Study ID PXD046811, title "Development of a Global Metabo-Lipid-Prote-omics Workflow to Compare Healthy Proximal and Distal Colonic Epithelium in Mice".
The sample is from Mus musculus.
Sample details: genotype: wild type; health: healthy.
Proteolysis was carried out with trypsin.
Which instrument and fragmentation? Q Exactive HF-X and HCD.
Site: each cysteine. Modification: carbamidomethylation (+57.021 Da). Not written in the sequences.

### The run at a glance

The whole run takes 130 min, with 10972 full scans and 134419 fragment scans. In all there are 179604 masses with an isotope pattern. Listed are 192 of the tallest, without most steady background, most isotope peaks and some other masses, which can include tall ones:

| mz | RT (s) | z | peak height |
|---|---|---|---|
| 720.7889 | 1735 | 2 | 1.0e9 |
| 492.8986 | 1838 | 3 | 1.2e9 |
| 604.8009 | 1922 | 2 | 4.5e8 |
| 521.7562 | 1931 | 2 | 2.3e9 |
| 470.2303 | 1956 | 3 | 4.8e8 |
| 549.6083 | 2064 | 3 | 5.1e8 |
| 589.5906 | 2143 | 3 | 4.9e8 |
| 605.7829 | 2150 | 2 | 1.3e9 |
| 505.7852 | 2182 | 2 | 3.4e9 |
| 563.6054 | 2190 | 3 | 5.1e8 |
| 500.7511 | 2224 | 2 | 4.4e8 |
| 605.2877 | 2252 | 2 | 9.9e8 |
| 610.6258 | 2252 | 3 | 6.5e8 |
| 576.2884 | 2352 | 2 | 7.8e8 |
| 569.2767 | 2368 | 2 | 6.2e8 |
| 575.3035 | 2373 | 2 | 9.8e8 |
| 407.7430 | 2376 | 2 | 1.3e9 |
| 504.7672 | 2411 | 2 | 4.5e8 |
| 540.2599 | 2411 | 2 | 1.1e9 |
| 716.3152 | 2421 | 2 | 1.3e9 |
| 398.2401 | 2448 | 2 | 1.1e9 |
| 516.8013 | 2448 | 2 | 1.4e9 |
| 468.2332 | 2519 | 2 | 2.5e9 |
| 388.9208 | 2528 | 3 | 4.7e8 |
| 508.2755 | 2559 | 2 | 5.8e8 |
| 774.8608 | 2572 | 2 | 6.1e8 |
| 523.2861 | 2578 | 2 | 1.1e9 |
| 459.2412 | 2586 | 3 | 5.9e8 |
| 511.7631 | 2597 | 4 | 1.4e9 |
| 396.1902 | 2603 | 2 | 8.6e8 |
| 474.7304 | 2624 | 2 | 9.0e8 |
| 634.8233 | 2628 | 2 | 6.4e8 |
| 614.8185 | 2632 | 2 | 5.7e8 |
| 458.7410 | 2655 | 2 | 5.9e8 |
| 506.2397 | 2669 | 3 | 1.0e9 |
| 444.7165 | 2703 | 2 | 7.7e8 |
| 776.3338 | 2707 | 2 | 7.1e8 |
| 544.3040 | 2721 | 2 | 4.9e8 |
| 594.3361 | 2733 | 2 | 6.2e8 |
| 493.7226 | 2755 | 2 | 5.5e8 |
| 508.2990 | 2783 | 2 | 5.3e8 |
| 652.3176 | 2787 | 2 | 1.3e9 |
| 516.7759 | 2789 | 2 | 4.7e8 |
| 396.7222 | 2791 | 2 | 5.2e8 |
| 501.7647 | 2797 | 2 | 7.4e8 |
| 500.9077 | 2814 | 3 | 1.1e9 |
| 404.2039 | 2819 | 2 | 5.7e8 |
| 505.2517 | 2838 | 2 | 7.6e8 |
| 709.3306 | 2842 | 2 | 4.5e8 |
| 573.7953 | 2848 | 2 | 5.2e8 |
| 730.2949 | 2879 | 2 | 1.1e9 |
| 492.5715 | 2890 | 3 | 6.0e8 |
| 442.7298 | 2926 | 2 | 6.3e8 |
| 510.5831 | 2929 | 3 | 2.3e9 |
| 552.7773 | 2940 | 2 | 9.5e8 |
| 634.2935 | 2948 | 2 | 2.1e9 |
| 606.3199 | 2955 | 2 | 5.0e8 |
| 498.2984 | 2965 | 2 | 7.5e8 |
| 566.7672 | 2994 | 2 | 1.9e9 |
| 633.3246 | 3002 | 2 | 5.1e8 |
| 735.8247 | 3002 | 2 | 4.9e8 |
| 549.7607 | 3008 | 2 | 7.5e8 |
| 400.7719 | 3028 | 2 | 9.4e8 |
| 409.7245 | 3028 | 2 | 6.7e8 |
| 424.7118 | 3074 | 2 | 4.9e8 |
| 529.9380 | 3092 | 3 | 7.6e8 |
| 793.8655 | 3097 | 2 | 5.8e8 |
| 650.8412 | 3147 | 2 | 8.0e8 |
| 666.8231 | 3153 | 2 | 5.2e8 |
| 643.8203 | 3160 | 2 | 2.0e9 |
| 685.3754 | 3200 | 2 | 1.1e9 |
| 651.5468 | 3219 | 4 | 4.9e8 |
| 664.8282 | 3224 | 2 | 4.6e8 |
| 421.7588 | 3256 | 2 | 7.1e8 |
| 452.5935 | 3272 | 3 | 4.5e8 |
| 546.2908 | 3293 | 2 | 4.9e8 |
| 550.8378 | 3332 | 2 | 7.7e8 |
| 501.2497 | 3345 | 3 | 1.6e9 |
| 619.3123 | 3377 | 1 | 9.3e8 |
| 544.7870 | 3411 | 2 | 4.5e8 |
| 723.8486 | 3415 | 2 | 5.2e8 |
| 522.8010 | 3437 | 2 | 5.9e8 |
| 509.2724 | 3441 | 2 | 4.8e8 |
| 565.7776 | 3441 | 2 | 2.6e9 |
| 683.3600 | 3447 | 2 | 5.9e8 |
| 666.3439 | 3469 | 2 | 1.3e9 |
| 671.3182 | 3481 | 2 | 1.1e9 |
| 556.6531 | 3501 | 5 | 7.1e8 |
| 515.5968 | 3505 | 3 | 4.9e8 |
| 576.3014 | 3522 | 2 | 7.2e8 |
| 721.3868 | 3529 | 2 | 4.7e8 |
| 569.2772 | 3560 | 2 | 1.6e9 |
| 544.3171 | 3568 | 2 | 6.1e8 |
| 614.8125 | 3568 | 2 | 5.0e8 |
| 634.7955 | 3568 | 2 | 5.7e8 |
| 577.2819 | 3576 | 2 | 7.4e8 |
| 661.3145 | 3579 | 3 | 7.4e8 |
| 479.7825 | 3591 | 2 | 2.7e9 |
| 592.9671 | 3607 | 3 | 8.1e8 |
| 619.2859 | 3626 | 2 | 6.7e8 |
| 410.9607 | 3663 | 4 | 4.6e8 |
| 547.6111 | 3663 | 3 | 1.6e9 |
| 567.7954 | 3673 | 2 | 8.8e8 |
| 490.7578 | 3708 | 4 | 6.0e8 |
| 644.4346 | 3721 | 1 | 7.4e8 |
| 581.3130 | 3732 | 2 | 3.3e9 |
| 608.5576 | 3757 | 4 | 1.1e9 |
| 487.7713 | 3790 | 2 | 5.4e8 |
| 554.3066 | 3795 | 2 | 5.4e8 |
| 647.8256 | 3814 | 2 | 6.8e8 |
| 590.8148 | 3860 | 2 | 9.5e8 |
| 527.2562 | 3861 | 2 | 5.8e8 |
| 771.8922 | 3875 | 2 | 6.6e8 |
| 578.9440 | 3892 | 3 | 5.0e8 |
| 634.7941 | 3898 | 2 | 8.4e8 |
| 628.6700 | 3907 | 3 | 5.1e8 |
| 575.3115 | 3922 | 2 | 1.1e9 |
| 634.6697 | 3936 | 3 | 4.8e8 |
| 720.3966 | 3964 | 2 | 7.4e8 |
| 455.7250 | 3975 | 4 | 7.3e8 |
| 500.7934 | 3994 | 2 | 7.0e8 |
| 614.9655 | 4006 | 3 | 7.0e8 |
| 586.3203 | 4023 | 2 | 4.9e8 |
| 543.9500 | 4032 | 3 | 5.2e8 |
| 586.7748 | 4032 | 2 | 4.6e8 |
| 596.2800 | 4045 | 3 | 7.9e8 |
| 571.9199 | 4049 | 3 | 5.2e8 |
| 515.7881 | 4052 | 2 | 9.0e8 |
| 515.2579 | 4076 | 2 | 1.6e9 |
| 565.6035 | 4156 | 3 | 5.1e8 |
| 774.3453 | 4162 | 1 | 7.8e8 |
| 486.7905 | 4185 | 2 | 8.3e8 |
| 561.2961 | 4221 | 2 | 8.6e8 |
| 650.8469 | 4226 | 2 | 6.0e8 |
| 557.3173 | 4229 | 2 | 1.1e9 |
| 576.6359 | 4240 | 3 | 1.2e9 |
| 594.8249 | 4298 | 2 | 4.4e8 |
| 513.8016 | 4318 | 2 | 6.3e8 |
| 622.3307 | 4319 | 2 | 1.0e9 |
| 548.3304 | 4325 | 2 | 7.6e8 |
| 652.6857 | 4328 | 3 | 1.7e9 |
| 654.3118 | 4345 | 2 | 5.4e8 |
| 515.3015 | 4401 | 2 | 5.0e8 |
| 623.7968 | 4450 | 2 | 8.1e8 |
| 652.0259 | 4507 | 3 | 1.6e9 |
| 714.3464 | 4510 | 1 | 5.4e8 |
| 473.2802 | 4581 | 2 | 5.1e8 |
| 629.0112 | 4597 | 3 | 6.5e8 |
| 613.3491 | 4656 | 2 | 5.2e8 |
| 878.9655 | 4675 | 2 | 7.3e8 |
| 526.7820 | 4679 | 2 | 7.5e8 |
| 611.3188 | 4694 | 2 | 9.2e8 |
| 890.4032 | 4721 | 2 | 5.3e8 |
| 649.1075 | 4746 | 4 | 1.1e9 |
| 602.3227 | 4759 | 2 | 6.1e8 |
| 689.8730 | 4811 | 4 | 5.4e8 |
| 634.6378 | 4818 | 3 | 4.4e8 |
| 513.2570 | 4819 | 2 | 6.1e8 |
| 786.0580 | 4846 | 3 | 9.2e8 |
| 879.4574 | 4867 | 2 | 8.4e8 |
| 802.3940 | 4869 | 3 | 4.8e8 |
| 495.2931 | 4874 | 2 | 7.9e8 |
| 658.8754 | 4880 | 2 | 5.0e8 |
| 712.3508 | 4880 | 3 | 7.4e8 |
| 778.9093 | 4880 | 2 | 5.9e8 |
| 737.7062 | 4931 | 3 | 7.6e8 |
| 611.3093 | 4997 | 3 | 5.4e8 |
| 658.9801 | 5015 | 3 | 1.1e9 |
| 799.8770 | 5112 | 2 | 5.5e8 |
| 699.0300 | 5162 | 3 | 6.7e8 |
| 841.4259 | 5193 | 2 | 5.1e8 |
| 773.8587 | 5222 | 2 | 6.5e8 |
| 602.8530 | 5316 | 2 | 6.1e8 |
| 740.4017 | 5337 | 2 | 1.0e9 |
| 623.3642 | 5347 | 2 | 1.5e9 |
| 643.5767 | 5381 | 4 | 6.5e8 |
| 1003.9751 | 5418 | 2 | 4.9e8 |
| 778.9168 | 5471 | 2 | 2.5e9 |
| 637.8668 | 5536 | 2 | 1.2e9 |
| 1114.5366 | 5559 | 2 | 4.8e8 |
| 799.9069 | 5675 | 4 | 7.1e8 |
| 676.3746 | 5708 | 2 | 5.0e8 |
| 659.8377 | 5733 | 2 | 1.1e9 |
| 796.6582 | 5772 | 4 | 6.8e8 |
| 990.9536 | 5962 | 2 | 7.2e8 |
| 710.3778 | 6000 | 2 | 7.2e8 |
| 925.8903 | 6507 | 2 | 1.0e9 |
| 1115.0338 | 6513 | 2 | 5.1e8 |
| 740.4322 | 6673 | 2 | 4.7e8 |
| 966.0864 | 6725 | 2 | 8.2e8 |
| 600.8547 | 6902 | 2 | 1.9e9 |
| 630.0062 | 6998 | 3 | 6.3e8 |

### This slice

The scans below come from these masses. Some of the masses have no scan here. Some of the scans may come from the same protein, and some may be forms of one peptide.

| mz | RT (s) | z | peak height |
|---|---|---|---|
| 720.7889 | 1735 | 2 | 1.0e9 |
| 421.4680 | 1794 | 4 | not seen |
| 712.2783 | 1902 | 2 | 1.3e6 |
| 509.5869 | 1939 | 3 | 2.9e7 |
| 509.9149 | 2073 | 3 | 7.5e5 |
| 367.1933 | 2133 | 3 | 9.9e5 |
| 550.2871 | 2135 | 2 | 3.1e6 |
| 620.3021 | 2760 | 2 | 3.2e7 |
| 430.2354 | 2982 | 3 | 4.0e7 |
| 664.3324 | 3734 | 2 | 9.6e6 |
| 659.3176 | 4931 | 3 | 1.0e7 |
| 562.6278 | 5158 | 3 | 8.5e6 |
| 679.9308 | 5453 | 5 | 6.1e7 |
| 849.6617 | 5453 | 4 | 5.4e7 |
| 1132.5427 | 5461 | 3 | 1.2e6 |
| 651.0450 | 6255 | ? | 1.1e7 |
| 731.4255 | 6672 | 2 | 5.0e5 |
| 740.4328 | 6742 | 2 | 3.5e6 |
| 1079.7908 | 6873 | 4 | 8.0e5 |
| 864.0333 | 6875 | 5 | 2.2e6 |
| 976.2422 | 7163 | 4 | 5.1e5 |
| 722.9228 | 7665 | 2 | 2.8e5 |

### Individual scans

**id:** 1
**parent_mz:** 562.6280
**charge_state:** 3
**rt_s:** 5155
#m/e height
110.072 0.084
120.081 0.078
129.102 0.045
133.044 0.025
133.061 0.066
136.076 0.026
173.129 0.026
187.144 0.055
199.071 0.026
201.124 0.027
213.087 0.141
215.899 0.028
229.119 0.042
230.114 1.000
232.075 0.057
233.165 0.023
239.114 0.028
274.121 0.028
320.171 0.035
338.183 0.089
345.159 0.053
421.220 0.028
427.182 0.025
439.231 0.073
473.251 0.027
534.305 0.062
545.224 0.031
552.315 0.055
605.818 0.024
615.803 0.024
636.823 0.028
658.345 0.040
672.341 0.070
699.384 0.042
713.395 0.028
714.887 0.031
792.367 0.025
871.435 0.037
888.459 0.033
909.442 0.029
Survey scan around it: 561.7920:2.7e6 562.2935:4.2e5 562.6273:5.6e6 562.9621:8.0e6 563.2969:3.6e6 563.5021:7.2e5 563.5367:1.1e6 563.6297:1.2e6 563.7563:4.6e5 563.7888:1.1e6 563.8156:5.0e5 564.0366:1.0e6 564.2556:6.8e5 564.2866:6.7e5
Identified fragments:
133.061	y1
230.114	y2
201.124	b2
338.183	b3
439.231	b4
552.315	b5
699.384	b6
871.435	b8
636.823	b11^2+
672.341	b12^2+
213.087	y2-NH3
320.171	b3-H2O
421.220	b4-H2O
534.305	b5-H2O
173.129	a2
232.075	int CA
239.114	int HT
274.121	int LC
345.159	int LCA
473.251	int KLCA
110.072	immonium H
120.081	immonium F
133.044	immonium C(cam)
Plausible peptides:
1. SLHTLFGDKLCAIPN	confident
Source protein: Albumin (Alb, P07724)

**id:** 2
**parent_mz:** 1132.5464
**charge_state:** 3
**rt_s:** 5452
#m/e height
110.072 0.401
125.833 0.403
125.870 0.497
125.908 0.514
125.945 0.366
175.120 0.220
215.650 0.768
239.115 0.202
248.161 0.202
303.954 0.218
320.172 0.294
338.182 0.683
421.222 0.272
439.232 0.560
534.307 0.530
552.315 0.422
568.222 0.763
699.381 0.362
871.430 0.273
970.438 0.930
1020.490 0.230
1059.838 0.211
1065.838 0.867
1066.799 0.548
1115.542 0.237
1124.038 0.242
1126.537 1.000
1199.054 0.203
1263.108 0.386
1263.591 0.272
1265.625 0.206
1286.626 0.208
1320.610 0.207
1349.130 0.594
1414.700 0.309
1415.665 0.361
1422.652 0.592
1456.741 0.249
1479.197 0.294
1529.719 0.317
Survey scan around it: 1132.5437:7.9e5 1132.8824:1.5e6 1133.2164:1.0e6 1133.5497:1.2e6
Compared with scan 1, the neutral mass is about 1709.76 Da heavier. Shared peaks include scan 1's b3, b4, b5, b6 and b8.
Identified fragments:
248.161	y2
568.222	y4
970.438	y16^2+
1199.054	y20^2+
1263.108	y21^2+
1320.610	y22^2+
1349.130	y23^2+
1422.652	y24^2+
1479.197	y25^2+
1529.719	y26^2+
1065.838	y27^3+
338.182	b3
439.232	b4
552.315	b5
699.381	b6
871.430	b8
1456.741	b13
1414.700	b25^2+
320.172	b3-H2O
421.222	b4-H2O
534.307	b5-H2O
1126.537	prec-H2O^3+
239.115	int HT
110.072	immonium H
Plausible peptides:
1. SLHTLFGDKLCAIPNLRENYGELADCCTK	fairly confident
Source protein: Albumin (Alb, P07724)

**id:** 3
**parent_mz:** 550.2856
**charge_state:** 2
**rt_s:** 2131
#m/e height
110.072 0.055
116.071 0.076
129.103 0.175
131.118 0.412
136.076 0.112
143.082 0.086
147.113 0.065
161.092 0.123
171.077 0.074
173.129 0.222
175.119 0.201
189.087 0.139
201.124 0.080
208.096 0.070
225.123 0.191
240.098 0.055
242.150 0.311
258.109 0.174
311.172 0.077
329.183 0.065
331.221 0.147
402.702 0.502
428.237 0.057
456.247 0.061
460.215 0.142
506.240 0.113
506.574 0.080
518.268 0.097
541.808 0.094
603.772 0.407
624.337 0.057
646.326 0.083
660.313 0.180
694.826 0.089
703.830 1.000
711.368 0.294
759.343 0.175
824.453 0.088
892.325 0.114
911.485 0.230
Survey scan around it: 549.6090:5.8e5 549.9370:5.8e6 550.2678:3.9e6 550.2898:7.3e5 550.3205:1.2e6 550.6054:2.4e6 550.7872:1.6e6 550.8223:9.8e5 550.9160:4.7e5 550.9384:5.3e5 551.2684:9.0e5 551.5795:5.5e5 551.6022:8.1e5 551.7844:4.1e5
Identified fragments:
147.113	y1
624.337	y5
711.368	y6
824.453	y7
911.485	y8
456.247	y8^2+
189.087	b2
129.103	y1-H2O
171.077	b2-H2O
258.109	b3-H2O
161.092	a2
Plausible peptides:
1. STSISSFKDK	confident
Source protein: Plastin-1 (Pls1, Q3V0K9)

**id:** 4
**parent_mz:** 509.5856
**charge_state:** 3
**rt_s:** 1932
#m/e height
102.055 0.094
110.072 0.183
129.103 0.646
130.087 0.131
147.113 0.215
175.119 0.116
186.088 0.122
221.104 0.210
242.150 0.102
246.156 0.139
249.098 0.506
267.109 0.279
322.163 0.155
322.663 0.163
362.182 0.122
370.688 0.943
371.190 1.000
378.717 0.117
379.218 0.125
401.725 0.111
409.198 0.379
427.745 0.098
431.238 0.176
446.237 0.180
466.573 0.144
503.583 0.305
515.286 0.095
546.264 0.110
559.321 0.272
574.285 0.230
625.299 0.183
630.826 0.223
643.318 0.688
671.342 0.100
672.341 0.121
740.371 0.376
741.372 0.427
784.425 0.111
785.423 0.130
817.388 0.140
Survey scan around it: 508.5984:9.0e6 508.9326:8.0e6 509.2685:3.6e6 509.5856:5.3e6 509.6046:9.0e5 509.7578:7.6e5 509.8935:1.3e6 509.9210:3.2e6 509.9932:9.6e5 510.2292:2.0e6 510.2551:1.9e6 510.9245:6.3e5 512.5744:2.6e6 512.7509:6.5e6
Identified fragments:
147.113	y1
446.237	y4
559.321	y5
401.725	y7^2+
574.285	y10^2+
630.826	y11^2+
466.573	y12^3+
267.109	b2
129.103	y1-H2O
130.087	y1-NH3
785.423	y7-NH3
249.098	b2-H2O
362.182	b3-H2O
102.055	a1
503.583	prec-H2O^3+
110.072	immonium H
Plausible peptides:
1. EHLTDEDKLNNAK	confident
Source protein: Plastin-1 (Pls1, Q3V0K9)

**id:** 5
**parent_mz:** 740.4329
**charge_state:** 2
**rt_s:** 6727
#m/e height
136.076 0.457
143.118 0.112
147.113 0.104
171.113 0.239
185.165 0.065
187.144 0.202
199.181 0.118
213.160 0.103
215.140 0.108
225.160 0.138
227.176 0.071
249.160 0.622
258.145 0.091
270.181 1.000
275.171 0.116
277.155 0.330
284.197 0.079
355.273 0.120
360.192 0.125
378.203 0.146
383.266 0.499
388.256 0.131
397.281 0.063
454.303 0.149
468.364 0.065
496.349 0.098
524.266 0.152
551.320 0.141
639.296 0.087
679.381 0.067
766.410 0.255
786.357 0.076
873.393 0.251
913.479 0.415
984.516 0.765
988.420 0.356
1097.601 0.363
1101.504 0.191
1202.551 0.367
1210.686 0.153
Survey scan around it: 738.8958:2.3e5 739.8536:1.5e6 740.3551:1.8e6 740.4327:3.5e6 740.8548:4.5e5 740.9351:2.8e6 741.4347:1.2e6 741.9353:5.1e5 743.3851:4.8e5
Identified fragments:
147.113	y1
275.171	y2
388.256	y3
551.320	y4
679.381	y5
766.410	y6
913.479	y7
984.516	y8
1097.601	y9
1210.686	y10
171.113	b2
270.181	b3
383.266	b4
496.349	b5
258.145	y2-NH3
143.118	a2
355.273	a4
185.165	int LV-CO
199.181	int LI-CO
213.160	int LV
227.176	int LI
397.281	int VLIA
136.076	immonium Y
Plausible peptides:
1. GLVLIAFSQYLQK	confident
Source protein: Albumin (Alb, P07724)
Likely co-fragmented peptide: YLTLDSFDAMFR, charge 2, m/z 739.85; its peaks: b2 277.155, b3 378.203, y4 524.266, y5 639.296, y6 786.357, y7 873.393, y8 988.420, y9 1101.504, y10 1202.551

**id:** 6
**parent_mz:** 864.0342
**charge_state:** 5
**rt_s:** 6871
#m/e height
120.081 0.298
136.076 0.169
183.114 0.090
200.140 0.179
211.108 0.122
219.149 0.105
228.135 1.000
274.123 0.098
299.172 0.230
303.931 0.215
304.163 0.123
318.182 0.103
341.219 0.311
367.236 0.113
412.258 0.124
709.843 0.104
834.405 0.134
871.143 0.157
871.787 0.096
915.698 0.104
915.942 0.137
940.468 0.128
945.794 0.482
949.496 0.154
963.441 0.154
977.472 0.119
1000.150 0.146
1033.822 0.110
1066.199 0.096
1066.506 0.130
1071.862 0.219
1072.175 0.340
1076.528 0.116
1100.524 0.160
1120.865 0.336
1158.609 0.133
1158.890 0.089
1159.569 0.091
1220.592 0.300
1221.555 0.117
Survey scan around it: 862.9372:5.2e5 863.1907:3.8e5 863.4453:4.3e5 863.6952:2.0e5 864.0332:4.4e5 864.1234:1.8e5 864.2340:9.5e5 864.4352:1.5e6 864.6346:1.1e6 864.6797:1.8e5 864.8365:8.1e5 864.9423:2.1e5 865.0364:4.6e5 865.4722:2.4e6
Identified fragments:
304.163	y2
834.405	y7
963.441	y8
1076.528	y9
1100.524	y19^2+
945.794	y24^3+
1000.150	y25^3+
1033.822	y26^3+
1120.865	y28^3+
228.135	b2
341.219	b3
412.258	b4
211.108	b2-NH3
200.140	a2
274.123	int CL
299.172	int NLA
318.182	int AFV
120.081	immonium F
136.076	immonium Y
Plausible peptides:
1. LNLAFVANLFNTYPCLHKPDNNDIDLNLLEGESKEER	fairly confident
Source protein: Plastin-1 (Pls1, Q3V0K9)

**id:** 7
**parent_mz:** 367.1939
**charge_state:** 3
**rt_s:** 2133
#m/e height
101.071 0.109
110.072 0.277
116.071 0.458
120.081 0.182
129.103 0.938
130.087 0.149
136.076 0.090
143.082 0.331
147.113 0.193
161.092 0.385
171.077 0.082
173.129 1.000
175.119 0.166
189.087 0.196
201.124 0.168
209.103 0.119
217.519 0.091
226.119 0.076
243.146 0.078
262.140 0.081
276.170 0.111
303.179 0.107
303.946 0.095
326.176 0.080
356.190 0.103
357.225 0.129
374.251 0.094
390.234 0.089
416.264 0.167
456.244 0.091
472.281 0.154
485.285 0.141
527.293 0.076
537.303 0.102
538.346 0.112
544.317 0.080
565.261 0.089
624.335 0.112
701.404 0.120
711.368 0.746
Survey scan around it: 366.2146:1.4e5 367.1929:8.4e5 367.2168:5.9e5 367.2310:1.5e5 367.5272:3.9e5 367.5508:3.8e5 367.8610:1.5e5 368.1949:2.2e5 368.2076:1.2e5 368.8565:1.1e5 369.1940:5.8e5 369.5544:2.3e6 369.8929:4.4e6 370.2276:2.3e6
Same neutral mass as scan 3, at another charge and at about the same time. Recurring here: scan 3's b2, y1, y5, y6 and y8^2+.
Identified fragments:
147.113	y1
262.140	y2
390.234	y3
537.303	y4
624.335	y5
711.368	y6
356.190	y6^2+
456.244	y8^2+
189.087	b2
129.103	y1-H2O
130.087	y1-NH3
171.077	b2-H2O
161.092	a2
120.081	immonium F
Plausible peptides:
1. STSISSFKDK	confident
Source protein: Plastin-1 (Pls1, Q3V0K9)
Likely co-fragmented peptide: RSLQAQLQR, charge 3, m/z 367.22; its peaks: y1 175.119, y2 303.179, b3 357.225, y3 416.264, b4 485.285, y4 544.317

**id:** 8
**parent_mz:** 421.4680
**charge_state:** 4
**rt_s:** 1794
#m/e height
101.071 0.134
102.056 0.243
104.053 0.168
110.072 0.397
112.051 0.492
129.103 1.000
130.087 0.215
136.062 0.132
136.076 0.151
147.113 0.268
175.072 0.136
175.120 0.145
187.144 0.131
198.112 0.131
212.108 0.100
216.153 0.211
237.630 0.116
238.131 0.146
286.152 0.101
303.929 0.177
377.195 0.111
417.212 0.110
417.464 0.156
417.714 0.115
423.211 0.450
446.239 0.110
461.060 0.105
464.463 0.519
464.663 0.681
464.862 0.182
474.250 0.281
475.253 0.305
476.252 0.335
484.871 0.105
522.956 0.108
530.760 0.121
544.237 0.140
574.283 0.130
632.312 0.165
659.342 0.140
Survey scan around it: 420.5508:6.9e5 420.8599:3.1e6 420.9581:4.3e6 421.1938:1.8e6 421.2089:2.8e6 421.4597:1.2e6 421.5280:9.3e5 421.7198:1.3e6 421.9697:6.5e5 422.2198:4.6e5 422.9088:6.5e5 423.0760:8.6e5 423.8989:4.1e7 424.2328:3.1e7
Compared with scan 4, the neutral mass is about 156.11 Da heavier. The peaks in common include scan 4's y1, y4 and y10^2+. Shifted by that mass: scan 4's b2 to 423.211 (b3 here).
Identified fragments:
147.113	y1
446.239	y4
574.283	y10^2+
286.152	b2
423.211	b3
212.108	b3^2+
129.103	y1-H2O
130.087	y1-NH3
417.212	prec-NH3^4+
102.056	immonium E
110.072	immonium H
417.464	prec-NH3^4+ M+1
417.714	prec-NH3^4+ M+2
Plausible peptides:
1. REHLTDEDKLNNAK	fairly confident
Source protein: Plastin-1 (Pls1, Q3V0K9)

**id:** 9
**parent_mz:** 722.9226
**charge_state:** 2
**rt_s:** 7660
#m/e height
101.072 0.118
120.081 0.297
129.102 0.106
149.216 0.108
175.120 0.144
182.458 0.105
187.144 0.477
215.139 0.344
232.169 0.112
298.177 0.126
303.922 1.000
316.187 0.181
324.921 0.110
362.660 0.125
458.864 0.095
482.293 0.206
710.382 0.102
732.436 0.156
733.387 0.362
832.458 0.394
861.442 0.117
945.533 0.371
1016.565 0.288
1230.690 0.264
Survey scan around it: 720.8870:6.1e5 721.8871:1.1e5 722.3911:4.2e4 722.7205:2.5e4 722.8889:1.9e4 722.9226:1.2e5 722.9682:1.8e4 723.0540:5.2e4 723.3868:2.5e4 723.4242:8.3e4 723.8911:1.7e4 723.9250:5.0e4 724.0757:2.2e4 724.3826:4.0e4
Identified fragments:
175.120	y1
733.387	y5
832.458	y6
945.533	y7
1016.565	y8
1230.690	y10
215.139	b2
316.187	b3
298.177	b3-H2O
482.293	b5-H2O
187.144	a2
101.072	immonium Q
Plausible peptides:
1. TLTLALVWQLMR	confident
Source protein: Plastin-1 (Pls1, Q3V0K9) (or a close relative)

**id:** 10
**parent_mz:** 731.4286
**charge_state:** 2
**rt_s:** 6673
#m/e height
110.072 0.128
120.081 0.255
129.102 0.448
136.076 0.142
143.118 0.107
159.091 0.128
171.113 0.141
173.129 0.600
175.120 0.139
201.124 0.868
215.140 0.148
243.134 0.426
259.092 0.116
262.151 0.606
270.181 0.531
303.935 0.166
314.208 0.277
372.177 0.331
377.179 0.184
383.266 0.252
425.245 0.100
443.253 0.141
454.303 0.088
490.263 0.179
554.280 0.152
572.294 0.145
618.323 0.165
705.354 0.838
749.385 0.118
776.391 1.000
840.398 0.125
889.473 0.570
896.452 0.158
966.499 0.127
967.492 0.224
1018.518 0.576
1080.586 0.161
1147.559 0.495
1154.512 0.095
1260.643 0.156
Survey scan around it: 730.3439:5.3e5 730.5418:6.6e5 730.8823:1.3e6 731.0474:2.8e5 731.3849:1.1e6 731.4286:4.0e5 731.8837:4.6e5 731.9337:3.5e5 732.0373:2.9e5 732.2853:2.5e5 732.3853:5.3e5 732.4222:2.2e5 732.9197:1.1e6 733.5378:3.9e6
Identified fragments: none made
Plausible peptides: no reliable match

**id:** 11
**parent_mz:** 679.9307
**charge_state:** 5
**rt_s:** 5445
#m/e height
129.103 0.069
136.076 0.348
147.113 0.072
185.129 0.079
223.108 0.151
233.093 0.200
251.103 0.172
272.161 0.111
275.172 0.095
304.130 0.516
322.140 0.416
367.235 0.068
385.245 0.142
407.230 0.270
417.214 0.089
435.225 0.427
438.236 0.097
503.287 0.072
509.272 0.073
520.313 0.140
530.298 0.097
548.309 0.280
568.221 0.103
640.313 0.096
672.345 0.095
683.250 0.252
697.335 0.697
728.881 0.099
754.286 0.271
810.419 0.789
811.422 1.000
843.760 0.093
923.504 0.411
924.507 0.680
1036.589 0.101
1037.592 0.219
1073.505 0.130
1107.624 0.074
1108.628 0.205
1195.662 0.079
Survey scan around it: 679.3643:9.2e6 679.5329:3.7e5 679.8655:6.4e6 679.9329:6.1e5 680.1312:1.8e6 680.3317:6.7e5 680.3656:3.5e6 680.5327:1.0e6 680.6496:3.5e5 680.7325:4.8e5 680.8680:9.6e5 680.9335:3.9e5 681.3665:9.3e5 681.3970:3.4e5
Identified fragments:
147.113	y1
568.221	y4
683.250	y5
754.286	y6
672.345	b12^2+
728.881	b13^2+
843.760	b22^3+
129.103	y1-H2O
136.076	immonium Y
Plausible peptides:
1. SLHTLFGDKLCAIPNLRENYGELADCCTK	fairly confident
Source protein: Albumin (Alb, P07724)
Likely co-fragmented peptide: YSALIIGMAYGAK, charge 2, m/z 679.37; its peaks: b2 251.103, y3 275.172, b3 322.140, b4 435.225, y4 438.236, y5 509.272, b5 548.309, y6 640.313, y7 697.335, y8 810.419, y9 923.504, y10 1036.589, y11 1107.624

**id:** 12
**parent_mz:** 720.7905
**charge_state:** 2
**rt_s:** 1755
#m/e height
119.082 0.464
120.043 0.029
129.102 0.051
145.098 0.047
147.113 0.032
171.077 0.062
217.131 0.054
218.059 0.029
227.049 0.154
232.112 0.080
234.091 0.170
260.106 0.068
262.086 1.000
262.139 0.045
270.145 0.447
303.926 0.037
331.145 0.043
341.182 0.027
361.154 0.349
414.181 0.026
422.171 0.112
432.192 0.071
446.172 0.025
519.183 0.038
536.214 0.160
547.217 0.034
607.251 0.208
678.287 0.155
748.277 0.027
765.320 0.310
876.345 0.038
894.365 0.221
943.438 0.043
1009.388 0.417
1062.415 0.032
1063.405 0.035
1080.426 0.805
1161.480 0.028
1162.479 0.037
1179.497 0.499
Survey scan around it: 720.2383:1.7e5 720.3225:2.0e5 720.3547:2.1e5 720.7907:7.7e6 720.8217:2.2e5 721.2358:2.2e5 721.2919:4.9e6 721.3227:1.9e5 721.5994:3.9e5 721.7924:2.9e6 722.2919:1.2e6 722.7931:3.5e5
Identified fragments:
147.113	y1
262.139	y2
422.171	y3
536.214	y4
607.251	y5
678.287	y6
765.320	y7
894.365	y8
1009.388	y9
1080.426	y10
1179.497	y11
262.086	b2
361.154	b3
432.192	b4
547.217	b5
129.102	y1-H2O
519.183	y4-NH3
876.345	y8-H2O
1062.415	y10-H2O
1063.405	y10-NH3
1161.480	y11-H2O
1162.479	y11-NH3
414.181	b4-H2O
234.091	a2
232.112	int CV-CO
260.106	int CV
331.145	int CVA
446.172	int CVAD
Plausible peptides:
1. TCVADESAANCDK	confident
Source protein: Albumin (Alb, P07724)

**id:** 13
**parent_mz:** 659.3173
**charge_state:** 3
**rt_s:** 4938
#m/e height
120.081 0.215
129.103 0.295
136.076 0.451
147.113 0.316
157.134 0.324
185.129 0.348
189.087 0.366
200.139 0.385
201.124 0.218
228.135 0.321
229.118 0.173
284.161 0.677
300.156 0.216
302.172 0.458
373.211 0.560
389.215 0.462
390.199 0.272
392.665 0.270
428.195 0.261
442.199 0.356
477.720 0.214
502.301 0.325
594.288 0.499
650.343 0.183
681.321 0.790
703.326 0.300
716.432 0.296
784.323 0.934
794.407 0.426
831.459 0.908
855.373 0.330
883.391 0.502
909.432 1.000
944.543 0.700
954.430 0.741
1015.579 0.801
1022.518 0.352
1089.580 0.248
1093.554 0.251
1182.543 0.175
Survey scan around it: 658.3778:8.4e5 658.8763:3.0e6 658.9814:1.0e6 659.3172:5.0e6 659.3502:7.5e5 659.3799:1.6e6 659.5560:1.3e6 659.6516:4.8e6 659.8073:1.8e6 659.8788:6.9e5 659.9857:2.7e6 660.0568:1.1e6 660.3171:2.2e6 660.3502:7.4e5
Identified fragments:
147.113	y1
390.199	y3
594.288	y5
681.321	y6
794.407	y7
909.432	y8
1022.518	y9
1093.554	y10
784.323	b8
392.665	b8^2+
883.391	b9
442.199	b9^2+
954.430	b10
477.720	b10^2+
1182.543	b12
129.103	y1-H2O
157.134	int AI-CO
185.129	int AI
201.124	int LS
229.118	int ID
300.156	int AID
120.081	immonium F
Plausible peptides:
1. GDRDDGPAVAIDLSGFNEK	confident
Source protein: Plastin-1 (Pls1, Q3V0K9)
Likely co-fragmented peptide: TSIAIDTIINQK, charge 2, m/z 658.88; its peaks: b2 189.087, b3 302.172, b4 373.211, y3 389.215, y4 502.301, y6 716.432, y7 831.459, y8 944.543, y9 1015.579

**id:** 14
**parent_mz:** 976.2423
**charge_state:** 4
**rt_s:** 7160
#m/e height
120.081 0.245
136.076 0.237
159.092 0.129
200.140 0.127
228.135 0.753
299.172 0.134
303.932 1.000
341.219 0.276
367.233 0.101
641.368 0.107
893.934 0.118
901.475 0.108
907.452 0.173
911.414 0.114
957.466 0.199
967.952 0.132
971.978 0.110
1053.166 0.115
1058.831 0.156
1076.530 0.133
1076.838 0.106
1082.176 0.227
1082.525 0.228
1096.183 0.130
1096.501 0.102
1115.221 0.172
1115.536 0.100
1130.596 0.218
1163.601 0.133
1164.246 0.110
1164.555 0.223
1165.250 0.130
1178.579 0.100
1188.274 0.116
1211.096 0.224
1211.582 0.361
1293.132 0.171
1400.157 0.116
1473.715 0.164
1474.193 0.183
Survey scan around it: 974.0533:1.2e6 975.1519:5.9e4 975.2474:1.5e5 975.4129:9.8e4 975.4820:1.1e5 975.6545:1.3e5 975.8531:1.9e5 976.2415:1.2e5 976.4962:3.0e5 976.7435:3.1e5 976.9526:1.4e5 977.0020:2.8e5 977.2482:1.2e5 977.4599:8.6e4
Identified fragments:
957.466	y17^2+
1211.096	y21^2+
1400.157	y24^2+
1473.715	y25^2+
1082.176	y28^3+
1115.221	y29^3+
1164.246	y30^3+
228.135	b2
341.219	b3
641.368	b6-NH3
200.140	a2
971.978	prec-NH3^4+
299.172	int NLA
120.081	immonium F
136.076	immonium Y
Plausible peptides:
1. LNLAFVANLFNTYPCLHKPDNNDIDLNLLEGESK	fairly confident
Source protein: Plastin-1 (Pls1, Q3V0K9)

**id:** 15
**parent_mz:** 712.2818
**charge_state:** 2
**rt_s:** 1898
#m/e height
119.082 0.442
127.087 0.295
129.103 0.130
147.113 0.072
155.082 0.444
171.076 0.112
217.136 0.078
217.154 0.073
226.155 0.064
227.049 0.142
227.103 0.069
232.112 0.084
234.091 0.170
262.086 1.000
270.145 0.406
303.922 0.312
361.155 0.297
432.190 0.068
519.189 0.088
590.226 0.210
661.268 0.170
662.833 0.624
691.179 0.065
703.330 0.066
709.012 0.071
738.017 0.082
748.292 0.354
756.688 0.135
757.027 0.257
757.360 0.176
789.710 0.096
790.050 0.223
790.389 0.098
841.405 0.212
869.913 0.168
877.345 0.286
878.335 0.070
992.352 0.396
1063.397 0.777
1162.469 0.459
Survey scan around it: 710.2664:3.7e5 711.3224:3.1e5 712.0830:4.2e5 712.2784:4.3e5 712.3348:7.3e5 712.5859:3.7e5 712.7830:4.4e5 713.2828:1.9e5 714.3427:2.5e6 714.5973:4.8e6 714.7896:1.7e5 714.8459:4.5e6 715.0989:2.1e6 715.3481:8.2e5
Against scan 12, this peptide measures about 17.02 Da lighter. Shared peaks include scan 12's b2, b3, b4 and y1. Shifted by that mass: scan 12's y4 to 519.189, y5 to 590.226, y6 to 661.268, y7 to 748.292, y8 to 877.345.
Identified fragments:
147.113	y1
519.189	y4
590.226	y5
661.268	y6
748.292	y7
877.345	y8
992.352	y9
1063.397	y10
1162.469	y11
262.086	b2
361.155	b3
432.190	b4
129.103	y1-H2O
234.091	a2
Plausible peptides:
1. TCVADESAAN[Ammonia-loss]CDK	leaning
Source protein: Albumin (Alb, P07724), if the peptide is right

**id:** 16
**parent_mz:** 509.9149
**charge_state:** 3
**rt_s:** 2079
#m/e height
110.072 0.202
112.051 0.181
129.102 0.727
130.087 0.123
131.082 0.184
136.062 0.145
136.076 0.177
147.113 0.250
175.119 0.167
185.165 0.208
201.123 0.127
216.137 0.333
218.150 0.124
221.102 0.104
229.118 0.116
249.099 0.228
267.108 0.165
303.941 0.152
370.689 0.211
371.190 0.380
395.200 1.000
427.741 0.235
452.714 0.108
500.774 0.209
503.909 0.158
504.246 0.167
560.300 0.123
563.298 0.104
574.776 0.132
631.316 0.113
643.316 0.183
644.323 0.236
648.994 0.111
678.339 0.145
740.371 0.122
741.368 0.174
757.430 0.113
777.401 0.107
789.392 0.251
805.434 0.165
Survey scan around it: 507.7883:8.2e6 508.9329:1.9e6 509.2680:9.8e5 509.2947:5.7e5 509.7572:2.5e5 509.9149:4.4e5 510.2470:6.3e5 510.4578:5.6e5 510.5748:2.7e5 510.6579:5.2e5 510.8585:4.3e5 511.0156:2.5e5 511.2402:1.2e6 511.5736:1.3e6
Against scan 4, the neutral mass is about 0.99 Da heavier. Shared peaks include that scan's b2 and y1. Moved by the same mass, divided by the ion's charge: scan 4's y5 to 560.300, y10^2+ to 574.776, y11^2+ to 631.316.
Identified fragments:
147.113	y1
218.150	y2
560.300	y5
574.776	y10^2+
631.316	y11^2+
267.108	b2
129.102	y1-H2O
130.087	y1-NH3
201.123	y2-NH3
249.099	b2-H2O
503.909	prec-H2O^3+
504.246	prec-NH3^3+
110.072	immonium H
Plausible peptides:
1. EHLTDEDKLNN[Deamidated]AK	leaning
2. EHLTDEDKLN[Deamidated]NAK	doubtful
The doubt is over which residue is modified.
Source protein: Plastin-1 (Pls1, Q3V0K9)

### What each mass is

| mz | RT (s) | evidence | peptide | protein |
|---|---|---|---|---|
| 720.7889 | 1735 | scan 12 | TCVADESAANCDK | Alb |
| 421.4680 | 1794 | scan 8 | REHLTDEDKLNNAK | Pls1 |
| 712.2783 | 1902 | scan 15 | TCVADESAAN[Ammonia-loss]CDK (uncertain) | Alb, if the peptide is right |
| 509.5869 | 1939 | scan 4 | EHLTDEDKLNNAK | Pls1 |
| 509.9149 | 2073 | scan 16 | EHLTDEDKLNN[Deamidated]AK (site uncertain) | Pls1 |
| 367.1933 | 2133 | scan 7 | STSISSFKDK | Pls1 |
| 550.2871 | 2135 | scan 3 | STSISSFKDK | Pls1 |
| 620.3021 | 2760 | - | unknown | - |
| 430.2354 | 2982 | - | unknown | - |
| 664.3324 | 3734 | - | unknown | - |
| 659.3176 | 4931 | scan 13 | GDRDDGPAVAIDLSGFNEK | Pls1 |
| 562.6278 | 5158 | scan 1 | SLHTLFGDKLCAIPN | Alb |
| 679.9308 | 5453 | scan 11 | SLHTLFGDKLCAIPNLRENYGELADCCTK | Alb |
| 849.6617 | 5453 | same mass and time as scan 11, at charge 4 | SLHTLFGDKLCAIPNLRENYGELADCCTK | Alb |
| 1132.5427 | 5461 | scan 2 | SLHTLFGDKLCAIPNLRENYGELADCCTK | Alb |
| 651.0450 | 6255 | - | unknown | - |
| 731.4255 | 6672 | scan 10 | unknown | - |
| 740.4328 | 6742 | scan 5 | GLVLIAFSQYLQK | Alb |
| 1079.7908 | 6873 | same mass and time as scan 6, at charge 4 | LNLAFVANLFNTYPCLHKPDNNDIDLNLLEGESKEER | Pls1 |
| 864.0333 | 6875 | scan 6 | LNLAFVANLFNTYPCLHKPDNNDIDLNLLEGESKEER | Pls1 |
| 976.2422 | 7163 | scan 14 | LNLAFVANLFNTYPCLHKPDNNDIDLNLLEGESK | Pls1 |
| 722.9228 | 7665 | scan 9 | TLTLALVWQLMR | Pls1 (or a close relative) |

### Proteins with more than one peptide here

- Scans 1, 2, 5, 11 and 12: 4 peptides of Albumin (Alb, P07724). These scans cover residues 45-57 and 76-117 of its 608 residues. Scan 15 may belong here too.
- Scans 3, 4, 6, 7, 8, 9, 13, 14 and 16: 7 peptides of Plastin-1 (Pls1, Q3V0K9). These scans cover residues 312-330, 364-400, 491-502, 537-546 and 573-586 of its 630 residues. 1 of the peptides could also come from a close relative.